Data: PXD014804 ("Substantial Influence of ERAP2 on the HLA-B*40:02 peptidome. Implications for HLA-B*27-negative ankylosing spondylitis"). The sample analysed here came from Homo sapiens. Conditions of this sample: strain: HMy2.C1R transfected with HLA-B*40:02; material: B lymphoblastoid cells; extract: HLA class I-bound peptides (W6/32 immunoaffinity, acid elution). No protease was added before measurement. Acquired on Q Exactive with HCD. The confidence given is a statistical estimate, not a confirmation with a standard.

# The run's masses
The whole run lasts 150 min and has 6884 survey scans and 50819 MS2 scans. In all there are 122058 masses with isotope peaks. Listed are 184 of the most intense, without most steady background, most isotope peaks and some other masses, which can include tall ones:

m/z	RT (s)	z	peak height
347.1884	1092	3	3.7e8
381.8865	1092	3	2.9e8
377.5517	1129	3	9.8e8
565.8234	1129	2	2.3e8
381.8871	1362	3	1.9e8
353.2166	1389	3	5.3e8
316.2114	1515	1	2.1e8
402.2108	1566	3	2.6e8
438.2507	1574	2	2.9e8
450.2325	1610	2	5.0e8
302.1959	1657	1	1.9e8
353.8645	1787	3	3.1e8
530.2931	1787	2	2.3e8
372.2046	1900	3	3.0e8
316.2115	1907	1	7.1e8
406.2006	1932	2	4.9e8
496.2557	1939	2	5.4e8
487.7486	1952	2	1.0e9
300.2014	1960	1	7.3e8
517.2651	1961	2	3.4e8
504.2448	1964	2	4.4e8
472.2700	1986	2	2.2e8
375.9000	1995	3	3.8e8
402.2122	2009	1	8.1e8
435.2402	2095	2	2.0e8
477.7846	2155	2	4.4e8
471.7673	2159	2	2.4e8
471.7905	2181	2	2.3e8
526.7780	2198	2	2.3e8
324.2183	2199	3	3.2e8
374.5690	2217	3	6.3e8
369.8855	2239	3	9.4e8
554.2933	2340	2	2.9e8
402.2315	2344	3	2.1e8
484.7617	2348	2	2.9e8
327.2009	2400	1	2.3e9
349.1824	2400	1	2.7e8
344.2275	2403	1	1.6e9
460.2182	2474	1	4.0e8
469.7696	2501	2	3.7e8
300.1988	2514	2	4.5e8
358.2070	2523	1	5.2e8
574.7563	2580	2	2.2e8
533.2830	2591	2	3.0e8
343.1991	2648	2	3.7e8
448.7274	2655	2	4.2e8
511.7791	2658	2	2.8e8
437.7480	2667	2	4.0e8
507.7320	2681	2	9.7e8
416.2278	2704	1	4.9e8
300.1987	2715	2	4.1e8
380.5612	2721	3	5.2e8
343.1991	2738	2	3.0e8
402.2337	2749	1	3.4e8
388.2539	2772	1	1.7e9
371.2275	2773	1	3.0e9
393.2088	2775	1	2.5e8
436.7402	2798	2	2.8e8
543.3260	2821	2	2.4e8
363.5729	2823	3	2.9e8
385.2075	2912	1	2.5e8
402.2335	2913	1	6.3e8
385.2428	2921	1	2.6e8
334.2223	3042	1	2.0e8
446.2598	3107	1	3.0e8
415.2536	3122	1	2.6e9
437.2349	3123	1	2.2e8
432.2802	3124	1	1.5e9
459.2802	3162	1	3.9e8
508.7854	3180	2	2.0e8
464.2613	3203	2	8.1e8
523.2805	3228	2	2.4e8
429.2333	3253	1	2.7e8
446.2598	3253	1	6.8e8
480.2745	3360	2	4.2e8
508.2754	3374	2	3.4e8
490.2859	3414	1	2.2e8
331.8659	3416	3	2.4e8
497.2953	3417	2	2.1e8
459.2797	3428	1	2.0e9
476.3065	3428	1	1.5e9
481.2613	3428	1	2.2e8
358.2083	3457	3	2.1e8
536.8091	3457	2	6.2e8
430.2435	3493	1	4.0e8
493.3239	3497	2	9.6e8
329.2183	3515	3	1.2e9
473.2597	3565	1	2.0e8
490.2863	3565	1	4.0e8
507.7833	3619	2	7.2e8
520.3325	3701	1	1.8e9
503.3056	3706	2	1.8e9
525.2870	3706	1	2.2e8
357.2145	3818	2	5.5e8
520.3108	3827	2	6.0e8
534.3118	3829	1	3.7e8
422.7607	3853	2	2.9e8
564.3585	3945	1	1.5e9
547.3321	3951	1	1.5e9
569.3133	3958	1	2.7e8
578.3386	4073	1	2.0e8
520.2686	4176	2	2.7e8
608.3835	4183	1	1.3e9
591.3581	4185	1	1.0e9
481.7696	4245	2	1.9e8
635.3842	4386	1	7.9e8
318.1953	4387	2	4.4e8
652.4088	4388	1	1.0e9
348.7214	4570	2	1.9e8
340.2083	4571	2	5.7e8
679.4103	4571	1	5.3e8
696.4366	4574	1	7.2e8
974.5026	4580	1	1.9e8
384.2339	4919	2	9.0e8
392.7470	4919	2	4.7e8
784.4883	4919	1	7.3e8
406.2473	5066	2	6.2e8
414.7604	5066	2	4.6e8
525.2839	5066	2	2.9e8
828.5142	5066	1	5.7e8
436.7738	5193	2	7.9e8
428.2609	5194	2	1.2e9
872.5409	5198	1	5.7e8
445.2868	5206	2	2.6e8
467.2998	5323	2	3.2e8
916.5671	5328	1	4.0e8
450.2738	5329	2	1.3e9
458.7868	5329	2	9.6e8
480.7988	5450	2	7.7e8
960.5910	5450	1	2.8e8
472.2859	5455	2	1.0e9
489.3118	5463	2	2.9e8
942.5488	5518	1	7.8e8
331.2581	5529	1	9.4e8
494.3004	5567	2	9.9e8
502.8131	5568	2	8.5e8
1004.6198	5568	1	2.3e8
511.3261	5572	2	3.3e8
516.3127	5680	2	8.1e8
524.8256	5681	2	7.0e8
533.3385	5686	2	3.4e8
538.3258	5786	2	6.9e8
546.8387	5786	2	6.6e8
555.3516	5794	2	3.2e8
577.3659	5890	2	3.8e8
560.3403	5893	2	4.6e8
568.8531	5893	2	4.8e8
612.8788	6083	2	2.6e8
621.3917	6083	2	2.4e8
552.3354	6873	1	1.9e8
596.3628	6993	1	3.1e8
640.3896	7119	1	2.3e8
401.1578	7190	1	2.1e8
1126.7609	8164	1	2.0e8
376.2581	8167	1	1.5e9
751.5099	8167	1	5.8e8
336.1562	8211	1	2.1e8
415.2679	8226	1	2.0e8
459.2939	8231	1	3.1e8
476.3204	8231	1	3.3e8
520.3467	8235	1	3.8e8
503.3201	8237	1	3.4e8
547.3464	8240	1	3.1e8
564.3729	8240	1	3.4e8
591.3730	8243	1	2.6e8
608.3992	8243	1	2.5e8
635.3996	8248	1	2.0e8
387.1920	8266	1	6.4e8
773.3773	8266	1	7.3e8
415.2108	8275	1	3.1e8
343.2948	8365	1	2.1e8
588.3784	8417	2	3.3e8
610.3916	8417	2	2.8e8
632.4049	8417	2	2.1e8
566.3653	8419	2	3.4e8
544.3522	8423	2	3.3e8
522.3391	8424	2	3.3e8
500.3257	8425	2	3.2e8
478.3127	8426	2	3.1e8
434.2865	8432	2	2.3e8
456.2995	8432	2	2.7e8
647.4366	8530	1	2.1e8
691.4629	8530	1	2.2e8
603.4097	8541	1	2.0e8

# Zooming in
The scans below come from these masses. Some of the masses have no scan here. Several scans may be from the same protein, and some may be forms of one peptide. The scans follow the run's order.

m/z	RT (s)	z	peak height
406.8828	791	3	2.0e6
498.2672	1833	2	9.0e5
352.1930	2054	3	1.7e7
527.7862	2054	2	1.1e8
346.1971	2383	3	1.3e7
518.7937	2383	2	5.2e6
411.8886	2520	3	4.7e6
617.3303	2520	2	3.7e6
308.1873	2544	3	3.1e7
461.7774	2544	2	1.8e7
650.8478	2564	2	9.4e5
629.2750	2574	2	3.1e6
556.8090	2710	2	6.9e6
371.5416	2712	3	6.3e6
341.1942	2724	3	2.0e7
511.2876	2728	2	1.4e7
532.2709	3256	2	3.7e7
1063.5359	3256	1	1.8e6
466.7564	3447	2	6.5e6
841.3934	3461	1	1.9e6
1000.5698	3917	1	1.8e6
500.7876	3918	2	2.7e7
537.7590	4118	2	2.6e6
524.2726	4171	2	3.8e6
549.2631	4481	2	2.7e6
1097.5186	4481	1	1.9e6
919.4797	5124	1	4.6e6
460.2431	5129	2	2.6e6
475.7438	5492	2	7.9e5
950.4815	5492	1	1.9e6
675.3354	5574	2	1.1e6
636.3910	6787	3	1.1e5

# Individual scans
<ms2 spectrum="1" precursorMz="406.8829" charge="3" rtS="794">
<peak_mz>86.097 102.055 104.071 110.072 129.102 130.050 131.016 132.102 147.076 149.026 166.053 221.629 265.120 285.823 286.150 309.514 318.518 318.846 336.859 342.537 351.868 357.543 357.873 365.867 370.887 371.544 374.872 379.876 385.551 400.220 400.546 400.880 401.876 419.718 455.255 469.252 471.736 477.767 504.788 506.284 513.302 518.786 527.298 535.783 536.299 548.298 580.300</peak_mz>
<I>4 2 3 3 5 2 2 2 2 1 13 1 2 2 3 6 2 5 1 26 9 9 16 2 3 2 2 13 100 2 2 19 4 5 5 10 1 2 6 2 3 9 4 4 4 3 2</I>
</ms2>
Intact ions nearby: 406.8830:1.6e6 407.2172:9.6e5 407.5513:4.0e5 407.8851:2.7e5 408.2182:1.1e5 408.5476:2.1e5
Peak labels: precursor-CH4SO^3 385.551, precursor-H2O^3 400.880, y1 166.053, b7-NH3^2 469.252, b8-NH3^2 518.786, b6-NH3^2 419.718, b8^2 527.298, b2 286.150, b7^2 477.767, Imm-E 102.055, y2 265.120, b3^2 221.629
Likeliest peptide: RERERQVVM[Oxidation] (0.95)

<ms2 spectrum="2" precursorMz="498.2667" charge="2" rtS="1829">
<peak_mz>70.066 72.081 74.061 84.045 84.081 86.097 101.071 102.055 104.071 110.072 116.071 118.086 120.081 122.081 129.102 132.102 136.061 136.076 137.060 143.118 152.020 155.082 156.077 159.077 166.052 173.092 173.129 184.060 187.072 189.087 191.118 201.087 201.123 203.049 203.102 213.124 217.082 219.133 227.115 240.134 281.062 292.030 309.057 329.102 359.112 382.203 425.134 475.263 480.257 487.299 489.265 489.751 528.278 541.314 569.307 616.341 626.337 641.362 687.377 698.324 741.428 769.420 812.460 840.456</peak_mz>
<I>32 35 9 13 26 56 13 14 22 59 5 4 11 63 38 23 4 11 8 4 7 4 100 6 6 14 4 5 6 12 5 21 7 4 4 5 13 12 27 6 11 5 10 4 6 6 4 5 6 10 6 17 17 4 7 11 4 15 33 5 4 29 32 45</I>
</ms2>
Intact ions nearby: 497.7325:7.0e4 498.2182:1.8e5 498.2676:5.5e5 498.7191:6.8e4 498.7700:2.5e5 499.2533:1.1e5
Peak labels: y1 156.077, Imm-H 110.072, Imm-L/I 86.097, b7 840.456, a7 812.460, b6 769.420, y2 227.115, b4 528.278, precursor-NH3^2 489.751, b5 641.362, Imm-E 102.055, Imm-E-H2O 84.045, Imm-Q 101.071, precursor-H2O^2 489.265, a6 741.428
Likeliest peptide: REIEIQAH (0.98)

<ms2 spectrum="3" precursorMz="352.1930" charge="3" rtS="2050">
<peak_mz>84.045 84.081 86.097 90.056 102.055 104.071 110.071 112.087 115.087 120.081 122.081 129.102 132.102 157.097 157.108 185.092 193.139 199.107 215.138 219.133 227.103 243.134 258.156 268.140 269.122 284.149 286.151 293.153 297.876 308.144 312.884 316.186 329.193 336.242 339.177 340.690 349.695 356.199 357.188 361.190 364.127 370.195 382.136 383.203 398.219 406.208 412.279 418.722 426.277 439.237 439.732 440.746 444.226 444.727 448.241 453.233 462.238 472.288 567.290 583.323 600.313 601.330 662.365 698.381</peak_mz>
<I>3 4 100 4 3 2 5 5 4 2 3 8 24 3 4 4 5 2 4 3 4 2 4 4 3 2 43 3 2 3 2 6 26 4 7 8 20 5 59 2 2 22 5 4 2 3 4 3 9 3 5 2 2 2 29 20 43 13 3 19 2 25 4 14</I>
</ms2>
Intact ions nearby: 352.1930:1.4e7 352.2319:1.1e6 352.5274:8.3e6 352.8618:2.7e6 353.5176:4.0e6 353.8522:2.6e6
Peak labels: Imm-L/I 86.097, b3 357.188, b2 286.151, b8^2 462.238, a3 329.193, y5 601.330, y1 132.102, b6^2 370.195, y6^2 349.695, b8-H2O^2 453.233, y5-H2O 583.323, y6 698.381, y4 472.288, y6-H2O^2 340.690, b3-H2O 339.177, y3 316.186, Imm-R-NH3 112.087, int PER 383.203, a2 258.156, b2-H2O 268.140, int PE 227.103, int PS 185.092, y2 219.133, b2-NH3 269.122, int PS-CO 157.097, Imm-E-H2O 84.045, b7^2 418.722, Imm-E 102.055, int PERPS 567.290, b6-H2O^2 361.190, int PE-CO 199.107
Likeliest peptide: REAPERPSL (0.99)

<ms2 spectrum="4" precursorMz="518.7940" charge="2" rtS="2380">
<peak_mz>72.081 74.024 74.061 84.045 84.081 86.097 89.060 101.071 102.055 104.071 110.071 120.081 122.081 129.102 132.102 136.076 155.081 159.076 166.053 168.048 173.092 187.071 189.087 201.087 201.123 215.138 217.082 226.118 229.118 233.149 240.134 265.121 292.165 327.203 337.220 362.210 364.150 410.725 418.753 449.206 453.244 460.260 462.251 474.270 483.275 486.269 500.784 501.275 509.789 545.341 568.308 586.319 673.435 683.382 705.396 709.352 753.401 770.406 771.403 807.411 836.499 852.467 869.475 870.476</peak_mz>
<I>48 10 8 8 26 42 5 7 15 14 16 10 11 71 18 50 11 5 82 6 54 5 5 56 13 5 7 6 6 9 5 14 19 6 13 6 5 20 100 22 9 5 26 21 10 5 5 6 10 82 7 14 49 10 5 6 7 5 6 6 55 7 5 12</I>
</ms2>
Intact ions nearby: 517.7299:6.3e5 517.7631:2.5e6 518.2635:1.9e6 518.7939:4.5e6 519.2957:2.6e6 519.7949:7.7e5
Peak labels: y7^2 418.753, y5 545.341, b2 201.087, y7 836.499, a2 173.092, Imm-Y 136.076, y6 673.435, Imm-V 72.081, Imm-L/I 86.097, Imm-K-NH3 84.081, y8-H2O^2 474.270, int YK 292.165, y1 132.102, Imm-E 102.055, y6^2 337.220, int VT 201.123, precursor-H2O^2 509.789, y8^2 483.275, y2 233.149, b8^2 453.244, Imm-E-H2O 84.045, Imm-T 74.061, y2-H2O 215.138, b3 364.150
Likeliest peptide: AEYKGRVTL (0.99)
Likely interfering peptide: KEQSLPSVM[Oxidation] (2+, m/z 517.76): y1 166.053, y2 265.121, y4 449.206, b5 586.319, b7 770.406, b8 869.475

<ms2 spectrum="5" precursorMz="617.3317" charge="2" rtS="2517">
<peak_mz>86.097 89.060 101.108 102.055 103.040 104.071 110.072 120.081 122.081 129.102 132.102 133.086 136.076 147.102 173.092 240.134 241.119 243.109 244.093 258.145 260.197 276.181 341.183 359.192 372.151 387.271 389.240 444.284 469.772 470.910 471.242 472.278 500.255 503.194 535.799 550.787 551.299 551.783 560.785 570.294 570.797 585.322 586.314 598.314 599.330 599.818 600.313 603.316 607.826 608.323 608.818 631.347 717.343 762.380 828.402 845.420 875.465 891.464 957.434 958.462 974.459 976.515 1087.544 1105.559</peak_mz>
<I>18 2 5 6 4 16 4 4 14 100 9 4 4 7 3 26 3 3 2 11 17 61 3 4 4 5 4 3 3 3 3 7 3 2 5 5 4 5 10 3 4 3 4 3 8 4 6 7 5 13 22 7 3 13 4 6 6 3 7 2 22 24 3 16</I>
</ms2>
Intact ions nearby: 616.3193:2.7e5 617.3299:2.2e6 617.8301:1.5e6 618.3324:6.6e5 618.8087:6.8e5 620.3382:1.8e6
Peak labels: b2-H2O 240.134, y8 976.515, b8 974.459, precursor-NH3^2 608.818, Imm-L/I 86.097, y2 260.197, y9 1105.559, y6 762.380, precursor-H2O^2 608.323, b2 258.145, y1 132.102, b8-NH3 957.434, b5 603.316, b4 472.278, y5 631.347, b7 845.420, Imm-E 102.055, y7 875.465, b9^2 551.783, a1 101.108, b3 359.192, int NQE 372.151, b7-NH3 828.402, y3 389.240, b3-H2O 341.183, int NQ 243.109, y9-H2O 1087.544, b2-NH3 241.119, a4 444.284, int MNQE 503.194
Likeliest peptide: KETIMNQEKL (0.99)

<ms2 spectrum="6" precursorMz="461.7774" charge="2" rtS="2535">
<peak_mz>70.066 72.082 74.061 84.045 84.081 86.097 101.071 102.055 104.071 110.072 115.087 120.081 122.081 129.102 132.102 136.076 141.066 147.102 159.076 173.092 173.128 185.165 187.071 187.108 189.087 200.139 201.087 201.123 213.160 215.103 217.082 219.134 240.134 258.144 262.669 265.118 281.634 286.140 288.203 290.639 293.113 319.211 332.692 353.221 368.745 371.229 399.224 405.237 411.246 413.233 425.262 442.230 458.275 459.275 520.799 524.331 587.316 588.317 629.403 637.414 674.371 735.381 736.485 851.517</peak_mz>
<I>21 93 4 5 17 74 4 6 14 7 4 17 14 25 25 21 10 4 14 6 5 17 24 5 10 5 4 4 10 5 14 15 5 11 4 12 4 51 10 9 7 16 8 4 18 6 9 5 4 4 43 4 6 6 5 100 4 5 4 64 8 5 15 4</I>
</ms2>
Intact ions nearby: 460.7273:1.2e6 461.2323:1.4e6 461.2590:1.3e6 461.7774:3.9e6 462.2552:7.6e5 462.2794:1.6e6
Peak labels: y4 524.331, Imm-V 72.082, Imm-L/I 86.097, y5 637.414, b3 286.140, y3 425.262, y1 132.102, b2 187.071, y6^2 368.745, int VI-CO 185.165, y5^2 319.211, y6 736.485, a2 159.076, a3 258.144, int VI 213.160, y2 288.203, b4 399.224, Imm-H 110.072, a4 371.229, int DV 215.103, int DV-CO 187.108, y4^2 262.669, y7 851.517
Likeliest peptide: ADVIVHRL (0.75); or ADVLVHRL (0.25)

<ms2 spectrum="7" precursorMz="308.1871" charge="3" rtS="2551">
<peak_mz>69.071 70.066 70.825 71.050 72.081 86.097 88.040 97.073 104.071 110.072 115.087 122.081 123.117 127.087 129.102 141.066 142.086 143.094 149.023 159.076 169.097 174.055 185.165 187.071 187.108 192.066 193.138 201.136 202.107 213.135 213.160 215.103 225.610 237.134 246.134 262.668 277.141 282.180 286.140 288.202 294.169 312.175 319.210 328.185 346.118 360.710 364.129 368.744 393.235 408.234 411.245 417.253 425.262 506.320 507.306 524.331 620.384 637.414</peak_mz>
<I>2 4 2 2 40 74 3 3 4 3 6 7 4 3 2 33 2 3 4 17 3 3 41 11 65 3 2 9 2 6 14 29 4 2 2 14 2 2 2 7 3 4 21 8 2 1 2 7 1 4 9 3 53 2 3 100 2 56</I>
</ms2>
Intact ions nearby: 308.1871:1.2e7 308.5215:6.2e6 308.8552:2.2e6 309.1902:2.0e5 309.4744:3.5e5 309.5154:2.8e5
Peak labels: y4 524.331, Imm-L/I 86.097, int DV-CO 187.108, y5 637.414, y3 425.262, int VI-CO 185.165, Imm-V 72.081, int DV 215.103, y5^2 319.210, a2 159.076, y4^2 262.668, int VI 213.160, b2 187.071, int DVI 328.185, y6^2 368.744, y2 288.202, y3^2 213.135, y3-NH3 408.234, y4-NH3 507.306, Imm-H 110.072, Imm-D 88.040, y7-H2O^2 417.253, int HR 294.169, int VH 237.134, y5-NH3 620.384, b3 286.140, y4-H2O 506.320, int VHR 393.235
Likeliest peptide: ADVIVHRL (0.75); or ADVLVHRL (0.25)

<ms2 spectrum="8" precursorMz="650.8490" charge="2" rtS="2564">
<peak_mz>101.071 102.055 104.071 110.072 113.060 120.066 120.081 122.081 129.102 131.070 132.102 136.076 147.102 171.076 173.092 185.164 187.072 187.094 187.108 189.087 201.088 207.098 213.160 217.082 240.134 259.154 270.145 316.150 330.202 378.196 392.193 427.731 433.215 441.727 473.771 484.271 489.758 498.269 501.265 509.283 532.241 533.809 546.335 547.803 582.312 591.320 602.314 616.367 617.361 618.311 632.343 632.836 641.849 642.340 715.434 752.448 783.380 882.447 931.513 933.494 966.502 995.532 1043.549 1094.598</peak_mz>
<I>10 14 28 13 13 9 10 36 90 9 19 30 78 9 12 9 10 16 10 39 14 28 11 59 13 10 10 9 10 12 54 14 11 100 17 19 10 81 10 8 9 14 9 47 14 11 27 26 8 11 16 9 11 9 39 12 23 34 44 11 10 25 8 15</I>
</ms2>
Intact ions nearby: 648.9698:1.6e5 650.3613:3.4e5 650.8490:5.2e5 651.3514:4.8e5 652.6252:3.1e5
Peak labels: b7^2 441.727, b8^2 498.269, b6^2 392.193, b9^2 547.803, y2-H2O 189.087, b7 882.447, Imm-Y 136.076, y2 207.098, b8 995.532, b6 783.380, b9 1094.598, y1-H2O 102.055, b10-H2O^2 582.312, b2-H2O 240.134, Imm-H 110.072, b7-NH3^2 433.215, precursor-H2O^2 641.849, int VI 213.160, b10^2 591.320, Imm-Q 101.071, b8-NH3^2 489.758, int VS 187.108, precursor-NH3^2 642.340, y1 120.066, int VI-CO 185.164, b4-NH3 532.241, y9 1043.549
Likeliest peptide: KEYQPHVIVST (0.99)

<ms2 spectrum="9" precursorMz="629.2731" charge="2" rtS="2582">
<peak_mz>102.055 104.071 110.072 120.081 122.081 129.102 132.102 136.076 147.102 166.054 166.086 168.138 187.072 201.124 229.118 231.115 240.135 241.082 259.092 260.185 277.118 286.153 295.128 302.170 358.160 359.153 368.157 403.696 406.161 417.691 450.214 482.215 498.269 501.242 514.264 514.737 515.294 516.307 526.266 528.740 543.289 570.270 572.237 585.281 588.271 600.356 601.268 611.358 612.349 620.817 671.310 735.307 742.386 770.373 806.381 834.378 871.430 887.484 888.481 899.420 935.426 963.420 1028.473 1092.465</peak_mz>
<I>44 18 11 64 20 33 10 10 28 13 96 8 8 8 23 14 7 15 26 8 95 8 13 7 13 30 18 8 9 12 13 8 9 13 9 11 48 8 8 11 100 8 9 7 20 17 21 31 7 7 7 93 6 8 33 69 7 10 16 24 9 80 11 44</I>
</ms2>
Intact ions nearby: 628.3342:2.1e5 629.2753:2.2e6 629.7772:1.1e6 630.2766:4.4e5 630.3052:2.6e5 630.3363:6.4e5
Peak labels: y1 166.086, y2-H2O 277.118, b6 735.307, b8 963.420, b7 834.378, Imm-F 120.081, Imm-E 102.055, b9 1092.465, a7 806.381, b6-H2O^2 359.153, int EE 259.092, b8-CH4SO 899.420, int VE 229.118, b5 588.271, b6^2 368.157, int EE-H2O 241.082, y2 295.128, b4 501.242, int VEE 358.160, b7^2 417.691, a8 935.426, y3-H2O 406.161, b8^2 482.215, b5-H2O 570.270, b2 286.153, int VE-CO 201.124, b6-CH4SO 671.310
Likeliest peptide: RETNSM[Oxidation]VEEF (0.99)

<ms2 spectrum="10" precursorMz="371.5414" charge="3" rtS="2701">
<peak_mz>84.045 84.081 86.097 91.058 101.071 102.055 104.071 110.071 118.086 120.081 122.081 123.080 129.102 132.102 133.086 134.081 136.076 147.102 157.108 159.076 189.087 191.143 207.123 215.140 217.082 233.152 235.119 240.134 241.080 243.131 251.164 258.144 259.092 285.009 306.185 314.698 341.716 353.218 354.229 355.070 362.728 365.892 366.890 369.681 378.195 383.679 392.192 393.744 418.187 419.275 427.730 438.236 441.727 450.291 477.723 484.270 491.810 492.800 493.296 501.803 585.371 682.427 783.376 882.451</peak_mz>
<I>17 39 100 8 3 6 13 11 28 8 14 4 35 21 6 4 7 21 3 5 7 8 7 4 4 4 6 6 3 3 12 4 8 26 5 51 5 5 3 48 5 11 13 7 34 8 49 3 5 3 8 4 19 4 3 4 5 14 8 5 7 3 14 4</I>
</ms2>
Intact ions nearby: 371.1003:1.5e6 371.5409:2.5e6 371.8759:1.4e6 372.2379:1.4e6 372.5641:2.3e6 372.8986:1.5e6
Against scan 8, this peptide measures about 188.08 Da lighter. Shared peaks include scan 8's b6, b6^2, b7 and b7^2.
Peak labels: Imm-L/I 86.097, b6^2 392.192, Imm-K-NH3 84.081, y1 118.086, b7^2 441.727, Imm-E-H2O 84.045, b6 783.376, Imm-H 110.071, b6-NH3^2 383.679, Imm-Y 136.076, Imm-E 102.055, b2-H2O 240.134, b7 882.451, b2 258.144, Imm-Q 101.071
Likeliest peptide: KEYQPHVIV (0.99)

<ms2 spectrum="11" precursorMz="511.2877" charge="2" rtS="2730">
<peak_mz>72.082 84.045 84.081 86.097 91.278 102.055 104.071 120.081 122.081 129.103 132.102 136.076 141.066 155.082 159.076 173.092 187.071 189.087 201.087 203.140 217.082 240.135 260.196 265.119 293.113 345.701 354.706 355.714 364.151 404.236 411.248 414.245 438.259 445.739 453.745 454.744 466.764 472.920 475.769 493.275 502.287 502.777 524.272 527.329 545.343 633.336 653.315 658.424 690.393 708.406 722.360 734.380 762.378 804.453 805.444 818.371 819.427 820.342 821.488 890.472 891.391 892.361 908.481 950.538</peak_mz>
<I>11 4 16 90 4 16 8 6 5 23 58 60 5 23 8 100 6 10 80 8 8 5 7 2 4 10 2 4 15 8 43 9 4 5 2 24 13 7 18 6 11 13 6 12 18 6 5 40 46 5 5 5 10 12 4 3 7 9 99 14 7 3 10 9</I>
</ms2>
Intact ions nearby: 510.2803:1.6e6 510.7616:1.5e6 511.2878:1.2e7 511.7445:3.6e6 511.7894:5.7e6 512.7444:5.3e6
Peak labels: a2 173.092, y6 821.488, Imm-L/I 86.097, b2 201.087, Imm-Y 136.076, y1 132.102, y6^2 411.248, y5 658.424, y4 545.343, y7^2 475.769, Imm-K-NH3 84.081, Imm-E 102.055, b3 364.151, b7 890.472, y7-H2O^2 466.764, precursor-NH3^2 502.777, y4-H2O 527.329, precursor-H2O^2 502.287, b6 762.378, y7 950.538, int REK 414.245, y2 260.196, b5 633.336, a6 734.380, b7^2 445.739, Imm-E-H2O 84.045, int EY 293.113, int EY-CO 265.119
Likeliest peptide: AEYLREKL (0.99)

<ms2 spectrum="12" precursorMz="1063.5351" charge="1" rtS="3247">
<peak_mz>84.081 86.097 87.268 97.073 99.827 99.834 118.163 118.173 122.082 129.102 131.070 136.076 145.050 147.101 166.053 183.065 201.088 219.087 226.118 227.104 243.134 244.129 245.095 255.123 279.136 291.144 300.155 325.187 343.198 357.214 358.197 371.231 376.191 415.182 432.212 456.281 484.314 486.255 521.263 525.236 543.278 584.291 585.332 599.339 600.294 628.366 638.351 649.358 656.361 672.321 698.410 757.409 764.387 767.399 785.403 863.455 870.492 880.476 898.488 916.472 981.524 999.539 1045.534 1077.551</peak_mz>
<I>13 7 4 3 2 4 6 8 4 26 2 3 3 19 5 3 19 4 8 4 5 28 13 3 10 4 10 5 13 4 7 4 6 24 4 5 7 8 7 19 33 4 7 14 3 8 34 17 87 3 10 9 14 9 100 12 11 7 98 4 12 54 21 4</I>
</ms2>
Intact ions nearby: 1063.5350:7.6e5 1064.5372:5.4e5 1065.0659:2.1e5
Peak labels: b7 785.403, b8 898.488, b6 656.361, precursor-CH4SO 999.539, b6-H2O 638.351, b5 543.278, int DK 244.129, b4 415.182, b2 201.088, y5 649.358, y6 764.387, Imm-K-NH3 84.081, int VDK 343.198, y7 863.455, a8 870.492, b3 300.155, y2 279.136, a7 757.409, b7-H2O 767.399, a6 628.366, int DKLE 486.255, b8-H2O 880.476, Imm-L/I 86.097, int KLEL 484.314, y4 521.263, y1 166.053, int VDKL 456.281, int LE 243.134, int KLE 371.231, int DKL 357.214
Likeliest peptide: AEVDKLELM[Oxidation] (0.99)

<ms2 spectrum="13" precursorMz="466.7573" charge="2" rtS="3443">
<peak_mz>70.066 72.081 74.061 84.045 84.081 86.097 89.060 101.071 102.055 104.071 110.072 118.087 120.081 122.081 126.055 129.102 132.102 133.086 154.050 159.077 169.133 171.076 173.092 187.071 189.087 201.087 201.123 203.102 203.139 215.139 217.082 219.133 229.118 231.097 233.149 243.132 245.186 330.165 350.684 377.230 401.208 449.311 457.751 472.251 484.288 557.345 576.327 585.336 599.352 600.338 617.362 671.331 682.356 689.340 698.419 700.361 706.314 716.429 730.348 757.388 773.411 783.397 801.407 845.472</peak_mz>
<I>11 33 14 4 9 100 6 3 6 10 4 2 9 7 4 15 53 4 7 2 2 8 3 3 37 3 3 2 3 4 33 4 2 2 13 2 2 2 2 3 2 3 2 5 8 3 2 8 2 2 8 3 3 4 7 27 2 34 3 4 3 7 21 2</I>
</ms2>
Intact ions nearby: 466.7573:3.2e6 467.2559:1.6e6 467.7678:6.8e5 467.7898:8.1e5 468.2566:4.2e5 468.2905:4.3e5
Peak labels: Imm-L/I 86.097, y1 132.102, a2 189.087, y6 716.429, b2 217.082, Imm-V 72.081, b6 700.361, b7 801.407, Imm-T 74.061, y2 233.149, y5 617.362, int VRLD 484.288, b5 585.336, b7-H2O 783.397, y6-H2O 698.419, Imm-E 102.055, b4 472.251, y2-H2O 215.139, Imm-E-H2O 84.045, int EV-CO 201.123, a7 773.411, b6-H2O 682.356, precursor-H2O^2 457.751, int EV 229.118, b6^2 350.684, y7 845.472, y5-H2O 599.352, y5-NH3 600.338, b7^2 401.208, y3-H2O 330.165
Likeliest peptide: SEVRLDTL (0.99)

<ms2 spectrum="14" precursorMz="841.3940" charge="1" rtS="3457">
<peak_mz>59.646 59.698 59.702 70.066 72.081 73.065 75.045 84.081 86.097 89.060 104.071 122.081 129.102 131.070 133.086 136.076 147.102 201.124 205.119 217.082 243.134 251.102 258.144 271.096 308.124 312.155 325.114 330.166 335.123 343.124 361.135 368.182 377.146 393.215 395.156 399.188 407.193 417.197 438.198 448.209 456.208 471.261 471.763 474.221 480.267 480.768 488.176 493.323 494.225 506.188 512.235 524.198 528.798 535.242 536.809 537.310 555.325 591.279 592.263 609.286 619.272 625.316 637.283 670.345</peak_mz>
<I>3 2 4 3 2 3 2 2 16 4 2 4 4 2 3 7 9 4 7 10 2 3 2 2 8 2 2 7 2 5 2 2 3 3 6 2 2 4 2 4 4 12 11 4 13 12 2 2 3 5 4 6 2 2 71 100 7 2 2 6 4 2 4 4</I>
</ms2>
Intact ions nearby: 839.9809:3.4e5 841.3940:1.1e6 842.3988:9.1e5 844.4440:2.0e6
Peak labels: Imm-L/I 86.097, b2 217.082, y2 205.119, Imm-Y 136.076, b3 330.166, a6 609.286, b5-H2O 456.208, b4 417.197, b6-H2O 619.272, b6 637.283, y5 512.235, b5 474.221, y5-H2O 494.225, y4-H2O 407.193, y6 625.316, y3 368.182, b4-H2O 399.188, Imm-V 72.081
Likeliest peptide: SEISGYSV (0.99)

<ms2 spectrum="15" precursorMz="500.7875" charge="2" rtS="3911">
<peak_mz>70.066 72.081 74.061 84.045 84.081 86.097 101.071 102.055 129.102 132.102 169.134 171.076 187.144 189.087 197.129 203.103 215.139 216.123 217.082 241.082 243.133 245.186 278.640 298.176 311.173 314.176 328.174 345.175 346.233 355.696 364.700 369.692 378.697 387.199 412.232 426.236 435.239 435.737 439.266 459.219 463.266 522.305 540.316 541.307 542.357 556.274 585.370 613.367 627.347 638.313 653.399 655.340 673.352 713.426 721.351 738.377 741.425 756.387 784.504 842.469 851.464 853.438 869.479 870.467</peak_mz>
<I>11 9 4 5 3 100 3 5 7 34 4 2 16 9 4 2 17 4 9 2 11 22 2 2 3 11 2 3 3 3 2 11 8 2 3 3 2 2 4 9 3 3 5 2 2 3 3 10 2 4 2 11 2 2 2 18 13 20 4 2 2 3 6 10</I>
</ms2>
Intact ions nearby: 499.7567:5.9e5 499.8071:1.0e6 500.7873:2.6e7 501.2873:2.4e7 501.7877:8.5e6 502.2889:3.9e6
Peak labels: Imm-L/I 86.097, y1 132.102, y2 245.186, b7 756.387, b7-H2O 738.377, int TL 215.139, int TL-CO 187.144, b6 655.340, Imm-P 70.066, b7-H2O^2 369.692, Imm-V 72.081, b4 459.219, b2 217.082, a2 189.087, b7^2 378.697, b8 869.479, Imm-E-H2O 84.045, Imm-E 102.055, int PV-CO 169.134, int PV 197.129, Imm-T 74.061, b6-NH3 638.313, int KNPV 439.266, Imm-K-NH3 84.081, y3 346.233, b8-H2O^2 426.236, b5 556.274, int NPV 311.173, b3 345.175, b8-H2O 851.464, b6^2 328.174, b5^2 278.640, a6 627.347, b8^2 M+1 435.737, int PVT 298.176, b8^2 435.239, y5 542.357
Likeliest peptide: SEKNPVTLL (0.99)

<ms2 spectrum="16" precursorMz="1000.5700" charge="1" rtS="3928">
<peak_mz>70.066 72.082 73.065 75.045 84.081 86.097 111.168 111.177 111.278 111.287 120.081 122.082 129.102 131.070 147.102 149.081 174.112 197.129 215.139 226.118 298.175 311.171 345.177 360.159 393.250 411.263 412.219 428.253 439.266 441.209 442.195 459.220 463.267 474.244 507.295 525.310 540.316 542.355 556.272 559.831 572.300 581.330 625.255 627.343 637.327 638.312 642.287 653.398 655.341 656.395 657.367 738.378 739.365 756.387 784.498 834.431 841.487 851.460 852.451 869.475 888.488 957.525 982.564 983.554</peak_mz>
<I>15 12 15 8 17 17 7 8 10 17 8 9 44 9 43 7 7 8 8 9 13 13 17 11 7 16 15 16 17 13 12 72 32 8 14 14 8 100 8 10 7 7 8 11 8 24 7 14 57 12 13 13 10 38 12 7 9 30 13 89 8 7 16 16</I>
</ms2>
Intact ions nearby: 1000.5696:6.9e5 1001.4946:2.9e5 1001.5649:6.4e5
The same neutral mass as scan 15, in a different charge state and at about the same time. Shared peaks include that scan's b3, b4, b5, b6, b7, b8 and y5.
Peak labels: y5 542.355, b8 869.475, b4 459.220, b6 655.341, b7 756.387, b8-H2O 851.460, b6-NH3 638.312, b3 345.177, Imm-K-NH3 84.081, Imm-L/I 86.097, int KNPV 439.266, precursor-H2O 982.564, int PVTL 411.263, int NPVT 412.219, Imm-P 70.066, b7-H2O 738.378, int NPV 311.171, int PVT 298.175, b8-NH3 852.451, b4-H2O 441.209, Imm-V 72.082, y7 784.498, y6 656.395, b4-NH3 442.195, a6 627.343, b7-NH3 739.365, int PV 197.129, int TL 215.139, b6-H2O 637.327, b5 556.272
Likeliest peptide: SEKNPVTLL (0.99)

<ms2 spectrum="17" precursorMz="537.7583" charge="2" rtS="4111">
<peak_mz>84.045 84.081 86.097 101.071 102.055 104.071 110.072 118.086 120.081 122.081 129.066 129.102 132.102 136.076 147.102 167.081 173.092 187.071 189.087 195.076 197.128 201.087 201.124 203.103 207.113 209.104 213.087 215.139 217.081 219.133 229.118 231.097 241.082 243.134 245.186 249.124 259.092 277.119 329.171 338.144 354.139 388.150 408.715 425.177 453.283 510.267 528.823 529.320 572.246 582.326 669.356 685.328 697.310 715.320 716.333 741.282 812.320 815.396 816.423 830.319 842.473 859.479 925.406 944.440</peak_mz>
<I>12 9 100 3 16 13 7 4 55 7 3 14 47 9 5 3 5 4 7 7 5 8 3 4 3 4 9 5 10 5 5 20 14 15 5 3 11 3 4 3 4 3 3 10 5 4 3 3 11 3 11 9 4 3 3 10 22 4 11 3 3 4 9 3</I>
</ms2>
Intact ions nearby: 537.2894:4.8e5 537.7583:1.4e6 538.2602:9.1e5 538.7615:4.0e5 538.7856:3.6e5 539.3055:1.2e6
Peak labels: Imm-L/I 86.097, Imm-F 120.081, y1 132.102, b7-H2O 812.320, a2 231.097, a1 102.055, b2-H2O 241.082, Imm-E-H2O 84.045, b2 259.092, y7 816.423, y6 669.356, int SEHA 425.177, b6-H2O 741.282, int SE 217.081, b8-H2O 925.406, Imm-H 110.072, int SE-CO 189.087, y4 453.283, y2 245.186, int HA 209.104, int SEH 354.139, y7^2 408.715, b3-H2O 388.150, int EF 277.119, int EF-CO 249.124, y5 582.326, int EHA 338.144
Likeliest peptide: EEFSEHALL (0.99)

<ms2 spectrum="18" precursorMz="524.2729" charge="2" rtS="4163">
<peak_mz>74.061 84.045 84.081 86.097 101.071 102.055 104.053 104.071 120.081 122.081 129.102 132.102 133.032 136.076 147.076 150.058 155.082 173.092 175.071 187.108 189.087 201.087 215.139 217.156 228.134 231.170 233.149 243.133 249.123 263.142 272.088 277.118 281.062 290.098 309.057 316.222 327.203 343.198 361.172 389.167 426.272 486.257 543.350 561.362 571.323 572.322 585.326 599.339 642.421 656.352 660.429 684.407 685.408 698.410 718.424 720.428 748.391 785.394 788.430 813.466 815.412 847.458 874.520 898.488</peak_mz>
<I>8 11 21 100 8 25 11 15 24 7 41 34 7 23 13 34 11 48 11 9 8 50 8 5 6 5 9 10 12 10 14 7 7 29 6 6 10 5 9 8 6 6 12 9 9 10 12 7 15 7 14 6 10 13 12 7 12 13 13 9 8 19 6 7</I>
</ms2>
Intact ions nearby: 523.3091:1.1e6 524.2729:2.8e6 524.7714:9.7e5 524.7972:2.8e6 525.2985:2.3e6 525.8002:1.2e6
Compared with scan 12, the neutral mass is about 16.00 Da lighter. The peaks in common include that scan's b2 and b8. Shifted by that mass: that scan's y1 to 150.058, y2 to 263.142, y6 to 748.391, y7 to 847.458.
Peak labels: Imm-L/I 86.097, b2 201.087, a2 173.092, y1 150.058, Imm-E 102.055, Imm-K-NH3 84.081, y7 847.458, y6 748.391, Imm-E-H2O 84.045, Imm-M 104.053, y2 263.142, b8 898.488, int DKLE 486.257, int VDK 343.198
Likeliest peptide: AEVDKLELM (0.99)

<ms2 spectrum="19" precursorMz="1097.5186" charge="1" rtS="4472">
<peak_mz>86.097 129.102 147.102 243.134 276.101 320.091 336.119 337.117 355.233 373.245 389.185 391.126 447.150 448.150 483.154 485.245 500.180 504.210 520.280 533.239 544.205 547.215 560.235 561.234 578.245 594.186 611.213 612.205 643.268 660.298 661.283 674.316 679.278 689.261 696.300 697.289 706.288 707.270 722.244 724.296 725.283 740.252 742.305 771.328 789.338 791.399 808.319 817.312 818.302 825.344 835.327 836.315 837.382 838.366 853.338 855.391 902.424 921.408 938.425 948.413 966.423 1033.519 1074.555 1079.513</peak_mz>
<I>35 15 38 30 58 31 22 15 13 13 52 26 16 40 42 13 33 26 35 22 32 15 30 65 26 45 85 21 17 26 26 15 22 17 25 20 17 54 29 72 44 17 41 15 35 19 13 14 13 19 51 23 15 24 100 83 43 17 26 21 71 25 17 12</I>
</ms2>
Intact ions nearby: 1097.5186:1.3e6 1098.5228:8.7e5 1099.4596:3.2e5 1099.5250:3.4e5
Peak labels: b7 853.338, y7 855.391, b8 966.423, b6-H2O 707.270, int M[Oxidation]QL 389.185, b7-H2O 835.327, b6 725.283, b8-CH4SO 902.424, int YGDM[Oxidation] 483.154, int GDM[Oxidation]Q 448.150, Imm-L/I 86.097, y4 520.280, b7-CH4SO 789.338, int GDM[Oxidation] 320.091, b5-H2O 560.235, b2 243.134, b5 578.245, b6-CH4SO 661.283, int DM[Oxidation]QL 504.210, int DM[Oxidation]Q 391.126, a8 938.425, precursor-CH4SO 1033.519, y7-NH3 838.366, b7-NH3 836.315, int YGD 336.119, b8-H2O 948.413, a6 697.289, a7 825.344, y6-H2O 674.316, y7-H2O 837.382, y3 373.245, y3-H2O 355.233, precursor-H2O 1079.513
Likeliest peptide: IEYGDM[Oxidation]QLI (0.99)

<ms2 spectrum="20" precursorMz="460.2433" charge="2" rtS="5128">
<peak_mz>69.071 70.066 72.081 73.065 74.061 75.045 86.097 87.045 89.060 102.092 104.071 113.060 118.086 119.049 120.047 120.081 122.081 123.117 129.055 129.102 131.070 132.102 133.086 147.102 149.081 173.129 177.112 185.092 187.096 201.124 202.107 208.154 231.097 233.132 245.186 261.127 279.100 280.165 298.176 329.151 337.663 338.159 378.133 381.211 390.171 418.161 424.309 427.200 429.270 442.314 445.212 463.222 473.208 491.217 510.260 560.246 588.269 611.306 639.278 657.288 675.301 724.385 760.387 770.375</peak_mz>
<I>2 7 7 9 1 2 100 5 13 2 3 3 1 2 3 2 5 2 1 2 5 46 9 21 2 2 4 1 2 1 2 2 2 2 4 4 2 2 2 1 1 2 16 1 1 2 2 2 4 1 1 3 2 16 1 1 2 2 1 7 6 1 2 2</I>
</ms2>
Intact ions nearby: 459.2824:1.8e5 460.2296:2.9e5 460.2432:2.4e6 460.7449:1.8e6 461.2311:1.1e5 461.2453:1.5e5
Peak labels: Imm-L/I 86.097, y1 132.102, b4 491.217, b3 378.133, b6-H2O 657.288, Imm-P 70.066, b6 675.301, y2 245.186, int M[Oxidation]L 261.127, y4 429.270, a4 463.222, int LPS 298.176, b5 588.269, b4-H2O 473.208, b6-CH4SO 611.306, b2 231.097, int SI-CO 173.129, int M[Oxidation]L-CO 233.132, int LPS-H2O 280.165, b7-H2O 770.375, int PS 185.092, b7-CH4SO 724.385, int SI 201.124, int EM[Oxidation]L 390.171, int M[Oxidation]LPS 445.212, a1 74.061
Likeliest peptide: TEM[Oxidation]LPSIL (0.99)

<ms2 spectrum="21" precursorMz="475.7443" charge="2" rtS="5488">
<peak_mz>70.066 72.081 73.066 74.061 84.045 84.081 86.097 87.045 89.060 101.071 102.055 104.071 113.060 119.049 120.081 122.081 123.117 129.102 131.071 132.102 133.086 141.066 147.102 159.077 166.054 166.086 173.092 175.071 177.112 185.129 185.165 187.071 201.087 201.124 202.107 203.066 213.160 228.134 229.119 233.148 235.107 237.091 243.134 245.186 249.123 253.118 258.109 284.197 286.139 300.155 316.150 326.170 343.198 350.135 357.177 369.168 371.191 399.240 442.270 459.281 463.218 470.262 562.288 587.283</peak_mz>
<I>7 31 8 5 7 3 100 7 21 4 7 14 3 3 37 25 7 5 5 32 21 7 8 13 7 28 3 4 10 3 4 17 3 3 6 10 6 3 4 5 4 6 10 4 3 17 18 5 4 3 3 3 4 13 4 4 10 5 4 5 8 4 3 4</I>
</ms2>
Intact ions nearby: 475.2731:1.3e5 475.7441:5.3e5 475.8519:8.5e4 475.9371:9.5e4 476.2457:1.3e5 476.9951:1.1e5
Peak labels: Imm-L/I 86.097, Imm-F 120.081, Imm-V 72.081, y1 166.086, b3 258.109, b2 187.071, y2 253.118, y3-H2O 350.135, a2 159.077, b4 371.191, int DS 203.066, y4-H2O 463.218, Imm-E 102.055, Imm-E-H2O 84.045, int LV 213.160, int ALV 284.197, int DS-CO 175.071, int LV-CO 185.165, int LD 229.119, y2-H2O 235.107, b5 470.262, a5 442.270, a4 343.198, int AL 185.129, int EA 201.087, int LD-CO 201.124, int LDS 316.150, int EA-CO 173.092, y5-H2O 562.288
Likeliest peptide: GEALVLDSF (0.99)

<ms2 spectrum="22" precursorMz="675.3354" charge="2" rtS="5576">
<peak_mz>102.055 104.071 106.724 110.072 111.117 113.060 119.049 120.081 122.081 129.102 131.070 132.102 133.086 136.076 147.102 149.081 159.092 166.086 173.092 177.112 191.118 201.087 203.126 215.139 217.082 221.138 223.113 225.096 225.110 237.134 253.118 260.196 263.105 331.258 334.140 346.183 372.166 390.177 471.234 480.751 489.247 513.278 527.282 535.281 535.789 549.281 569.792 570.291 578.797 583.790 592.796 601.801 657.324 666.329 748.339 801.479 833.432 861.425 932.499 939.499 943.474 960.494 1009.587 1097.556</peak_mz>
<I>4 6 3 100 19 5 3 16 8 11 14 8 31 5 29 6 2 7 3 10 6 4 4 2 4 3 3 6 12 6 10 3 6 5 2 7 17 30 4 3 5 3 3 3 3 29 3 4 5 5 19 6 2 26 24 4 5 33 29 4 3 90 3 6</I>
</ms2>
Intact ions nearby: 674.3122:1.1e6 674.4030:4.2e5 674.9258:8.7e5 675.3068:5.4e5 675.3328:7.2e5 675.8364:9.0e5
Peak labels: Imm-H 110.072, b7 960.494, b6 861.425, y3 390.177, b8^2 549.281, a7 932.499, precursor-H2O^2 666.329, b5 748.339, b9^2 592.796, y3-H2O 372.166, Imm-F 120.081, y2 253.118, y1 166.086, int VH 237.134, int HS 225.096, b8 1097.556, a6 833.432, y4 489.247, b9-H2O^2 583.790, Imm-E 102.055, y4-H2O 471.234, b7-NH3 943.474, b7^2 480.751, Imm-W 159.092
Likeliest peptide: REFWEIVHSF (0.99)

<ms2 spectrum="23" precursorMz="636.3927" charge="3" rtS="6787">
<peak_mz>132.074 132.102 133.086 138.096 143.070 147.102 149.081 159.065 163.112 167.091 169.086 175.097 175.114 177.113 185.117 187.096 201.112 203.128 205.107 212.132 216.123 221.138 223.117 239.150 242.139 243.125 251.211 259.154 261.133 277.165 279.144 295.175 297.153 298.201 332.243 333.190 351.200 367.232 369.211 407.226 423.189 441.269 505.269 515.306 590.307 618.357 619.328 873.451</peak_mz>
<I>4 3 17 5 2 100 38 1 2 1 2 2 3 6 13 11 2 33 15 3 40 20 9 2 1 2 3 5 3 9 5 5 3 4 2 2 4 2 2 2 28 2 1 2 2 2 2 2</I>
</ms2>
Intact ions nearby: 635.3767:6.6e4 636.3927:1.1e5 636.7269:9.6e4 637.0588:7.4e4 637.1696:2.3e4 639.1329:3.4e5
Peak labels: no assignments
Likeliest peptide: none found

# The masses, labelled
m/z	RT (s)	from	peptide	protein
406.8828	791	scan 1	RERERQVVM[Oxidation]	IPO4
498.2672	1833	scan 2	REIEIQAH	AURKB (or a close relative)
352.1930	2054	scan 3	REAPERPSL	NSMCE4A
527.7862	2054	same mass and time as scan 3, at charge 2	REAPERPSL	NSMCE4A
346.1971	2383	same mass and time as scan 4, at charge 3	AEYKGRVTL	FCMR
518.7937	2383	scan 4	AEYKGRVTL	FCMR
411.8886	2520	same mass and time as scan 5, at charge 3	KETIMNQEKL	BTF3
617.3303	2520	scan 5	KETIMNQEKL	BTF3
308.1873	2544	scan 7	ADVIVHRL (I or L uncertain)	DIS3 (or a close relative)
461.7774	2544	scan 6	ADVIVHRL (I or L uncertain)	DIS3 (or a close relative)
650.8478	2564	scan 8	KEYQPHVIVST	ADD1
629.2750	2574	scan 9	RETNSM[Oxidation]VEEF	DIS3
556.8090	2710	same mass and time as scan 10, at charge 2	KEYQPHVIV	ADD1
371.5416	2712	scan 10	KEYQPHVIV	ADD1
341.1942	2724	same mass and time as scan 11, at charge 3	AEYLREKL	BOLA2
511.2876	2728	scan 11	AEYLREKL	BOLA2
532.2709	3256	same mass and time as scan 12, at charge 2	AEVDKLELM[Oxidation]	SKA2
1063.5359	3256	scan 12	AEVDKLELM[Oxidation]	SKA2
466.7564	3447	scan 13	SEVRLDTL	BLTP2
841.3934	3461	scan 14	SEISGYSV	IPO4
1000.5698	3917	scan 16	SEKNPVTLL	SKA2
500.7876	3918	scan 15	SEKNPVTLL	SKA2
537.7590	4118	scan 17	EEFSEHALL	DIS3
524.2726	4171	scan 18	AEVDKLELM	SKA2
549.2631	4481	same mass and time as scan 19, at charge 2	IEYGDM[Oxidation]QLI	PGD
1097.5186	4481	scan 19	IEYGDM[Oxidation]QLI	PGD
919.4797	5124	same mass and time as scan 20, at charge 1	TEM[Oxidation]LPSIL	BTF3
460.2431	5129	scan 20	TEM[Oxidation]LPSIL	BTF3
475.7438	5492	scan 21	GEALVLDSF	BLTP2
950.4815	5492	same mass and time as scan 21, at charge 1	GEALVLDSF	BLTP2
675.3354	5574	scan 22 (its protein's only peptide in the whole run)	REFWEIVHSF	UBE3A (rests on one peptide)
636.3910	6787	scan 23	unknown	-

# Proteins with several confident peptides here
- Scans 1 and 14: 2 peptides of Importin-4 (IPO4, Q8TEX9). These scans cover residues 658-665 and 761-769 of its 1081 residues.
- Scans 5 and 20: 2 peptides of Transcription factor BTF3 (BTF3, P20290). These scans cover residues 46-55 and 144-151 of its 206 residues.
- Scans 6, 7, 9 and 17: 3 peptides of Exosome complex exonuclease RRP44 (DIS3, Q9Y2L1). These scans cover residues 657-666, 680-688 and 783-790 of its 958 residues. 1 of the peptides could also come from a close relative.
- Scans 8 and 10: 2 peptides of Alpha-adducin (ADD1, P35611). These scans cover residues 548-558 of its 737 residues.
- Scans 12, 15, 16 and 18: 2 peptides of Spindle and kinetochore-associated protein 2 (SKA2, Q8WVK7). These scans cover residues 3-11 and 39-47 of its 121 residues.
- Scans 13 and 21: 2 peptides of Bridge-like lipid transfer protein family member 2 (BLTP2, Q14667). These scans cover residues 493-501 and 593-600 of its 2235 residues.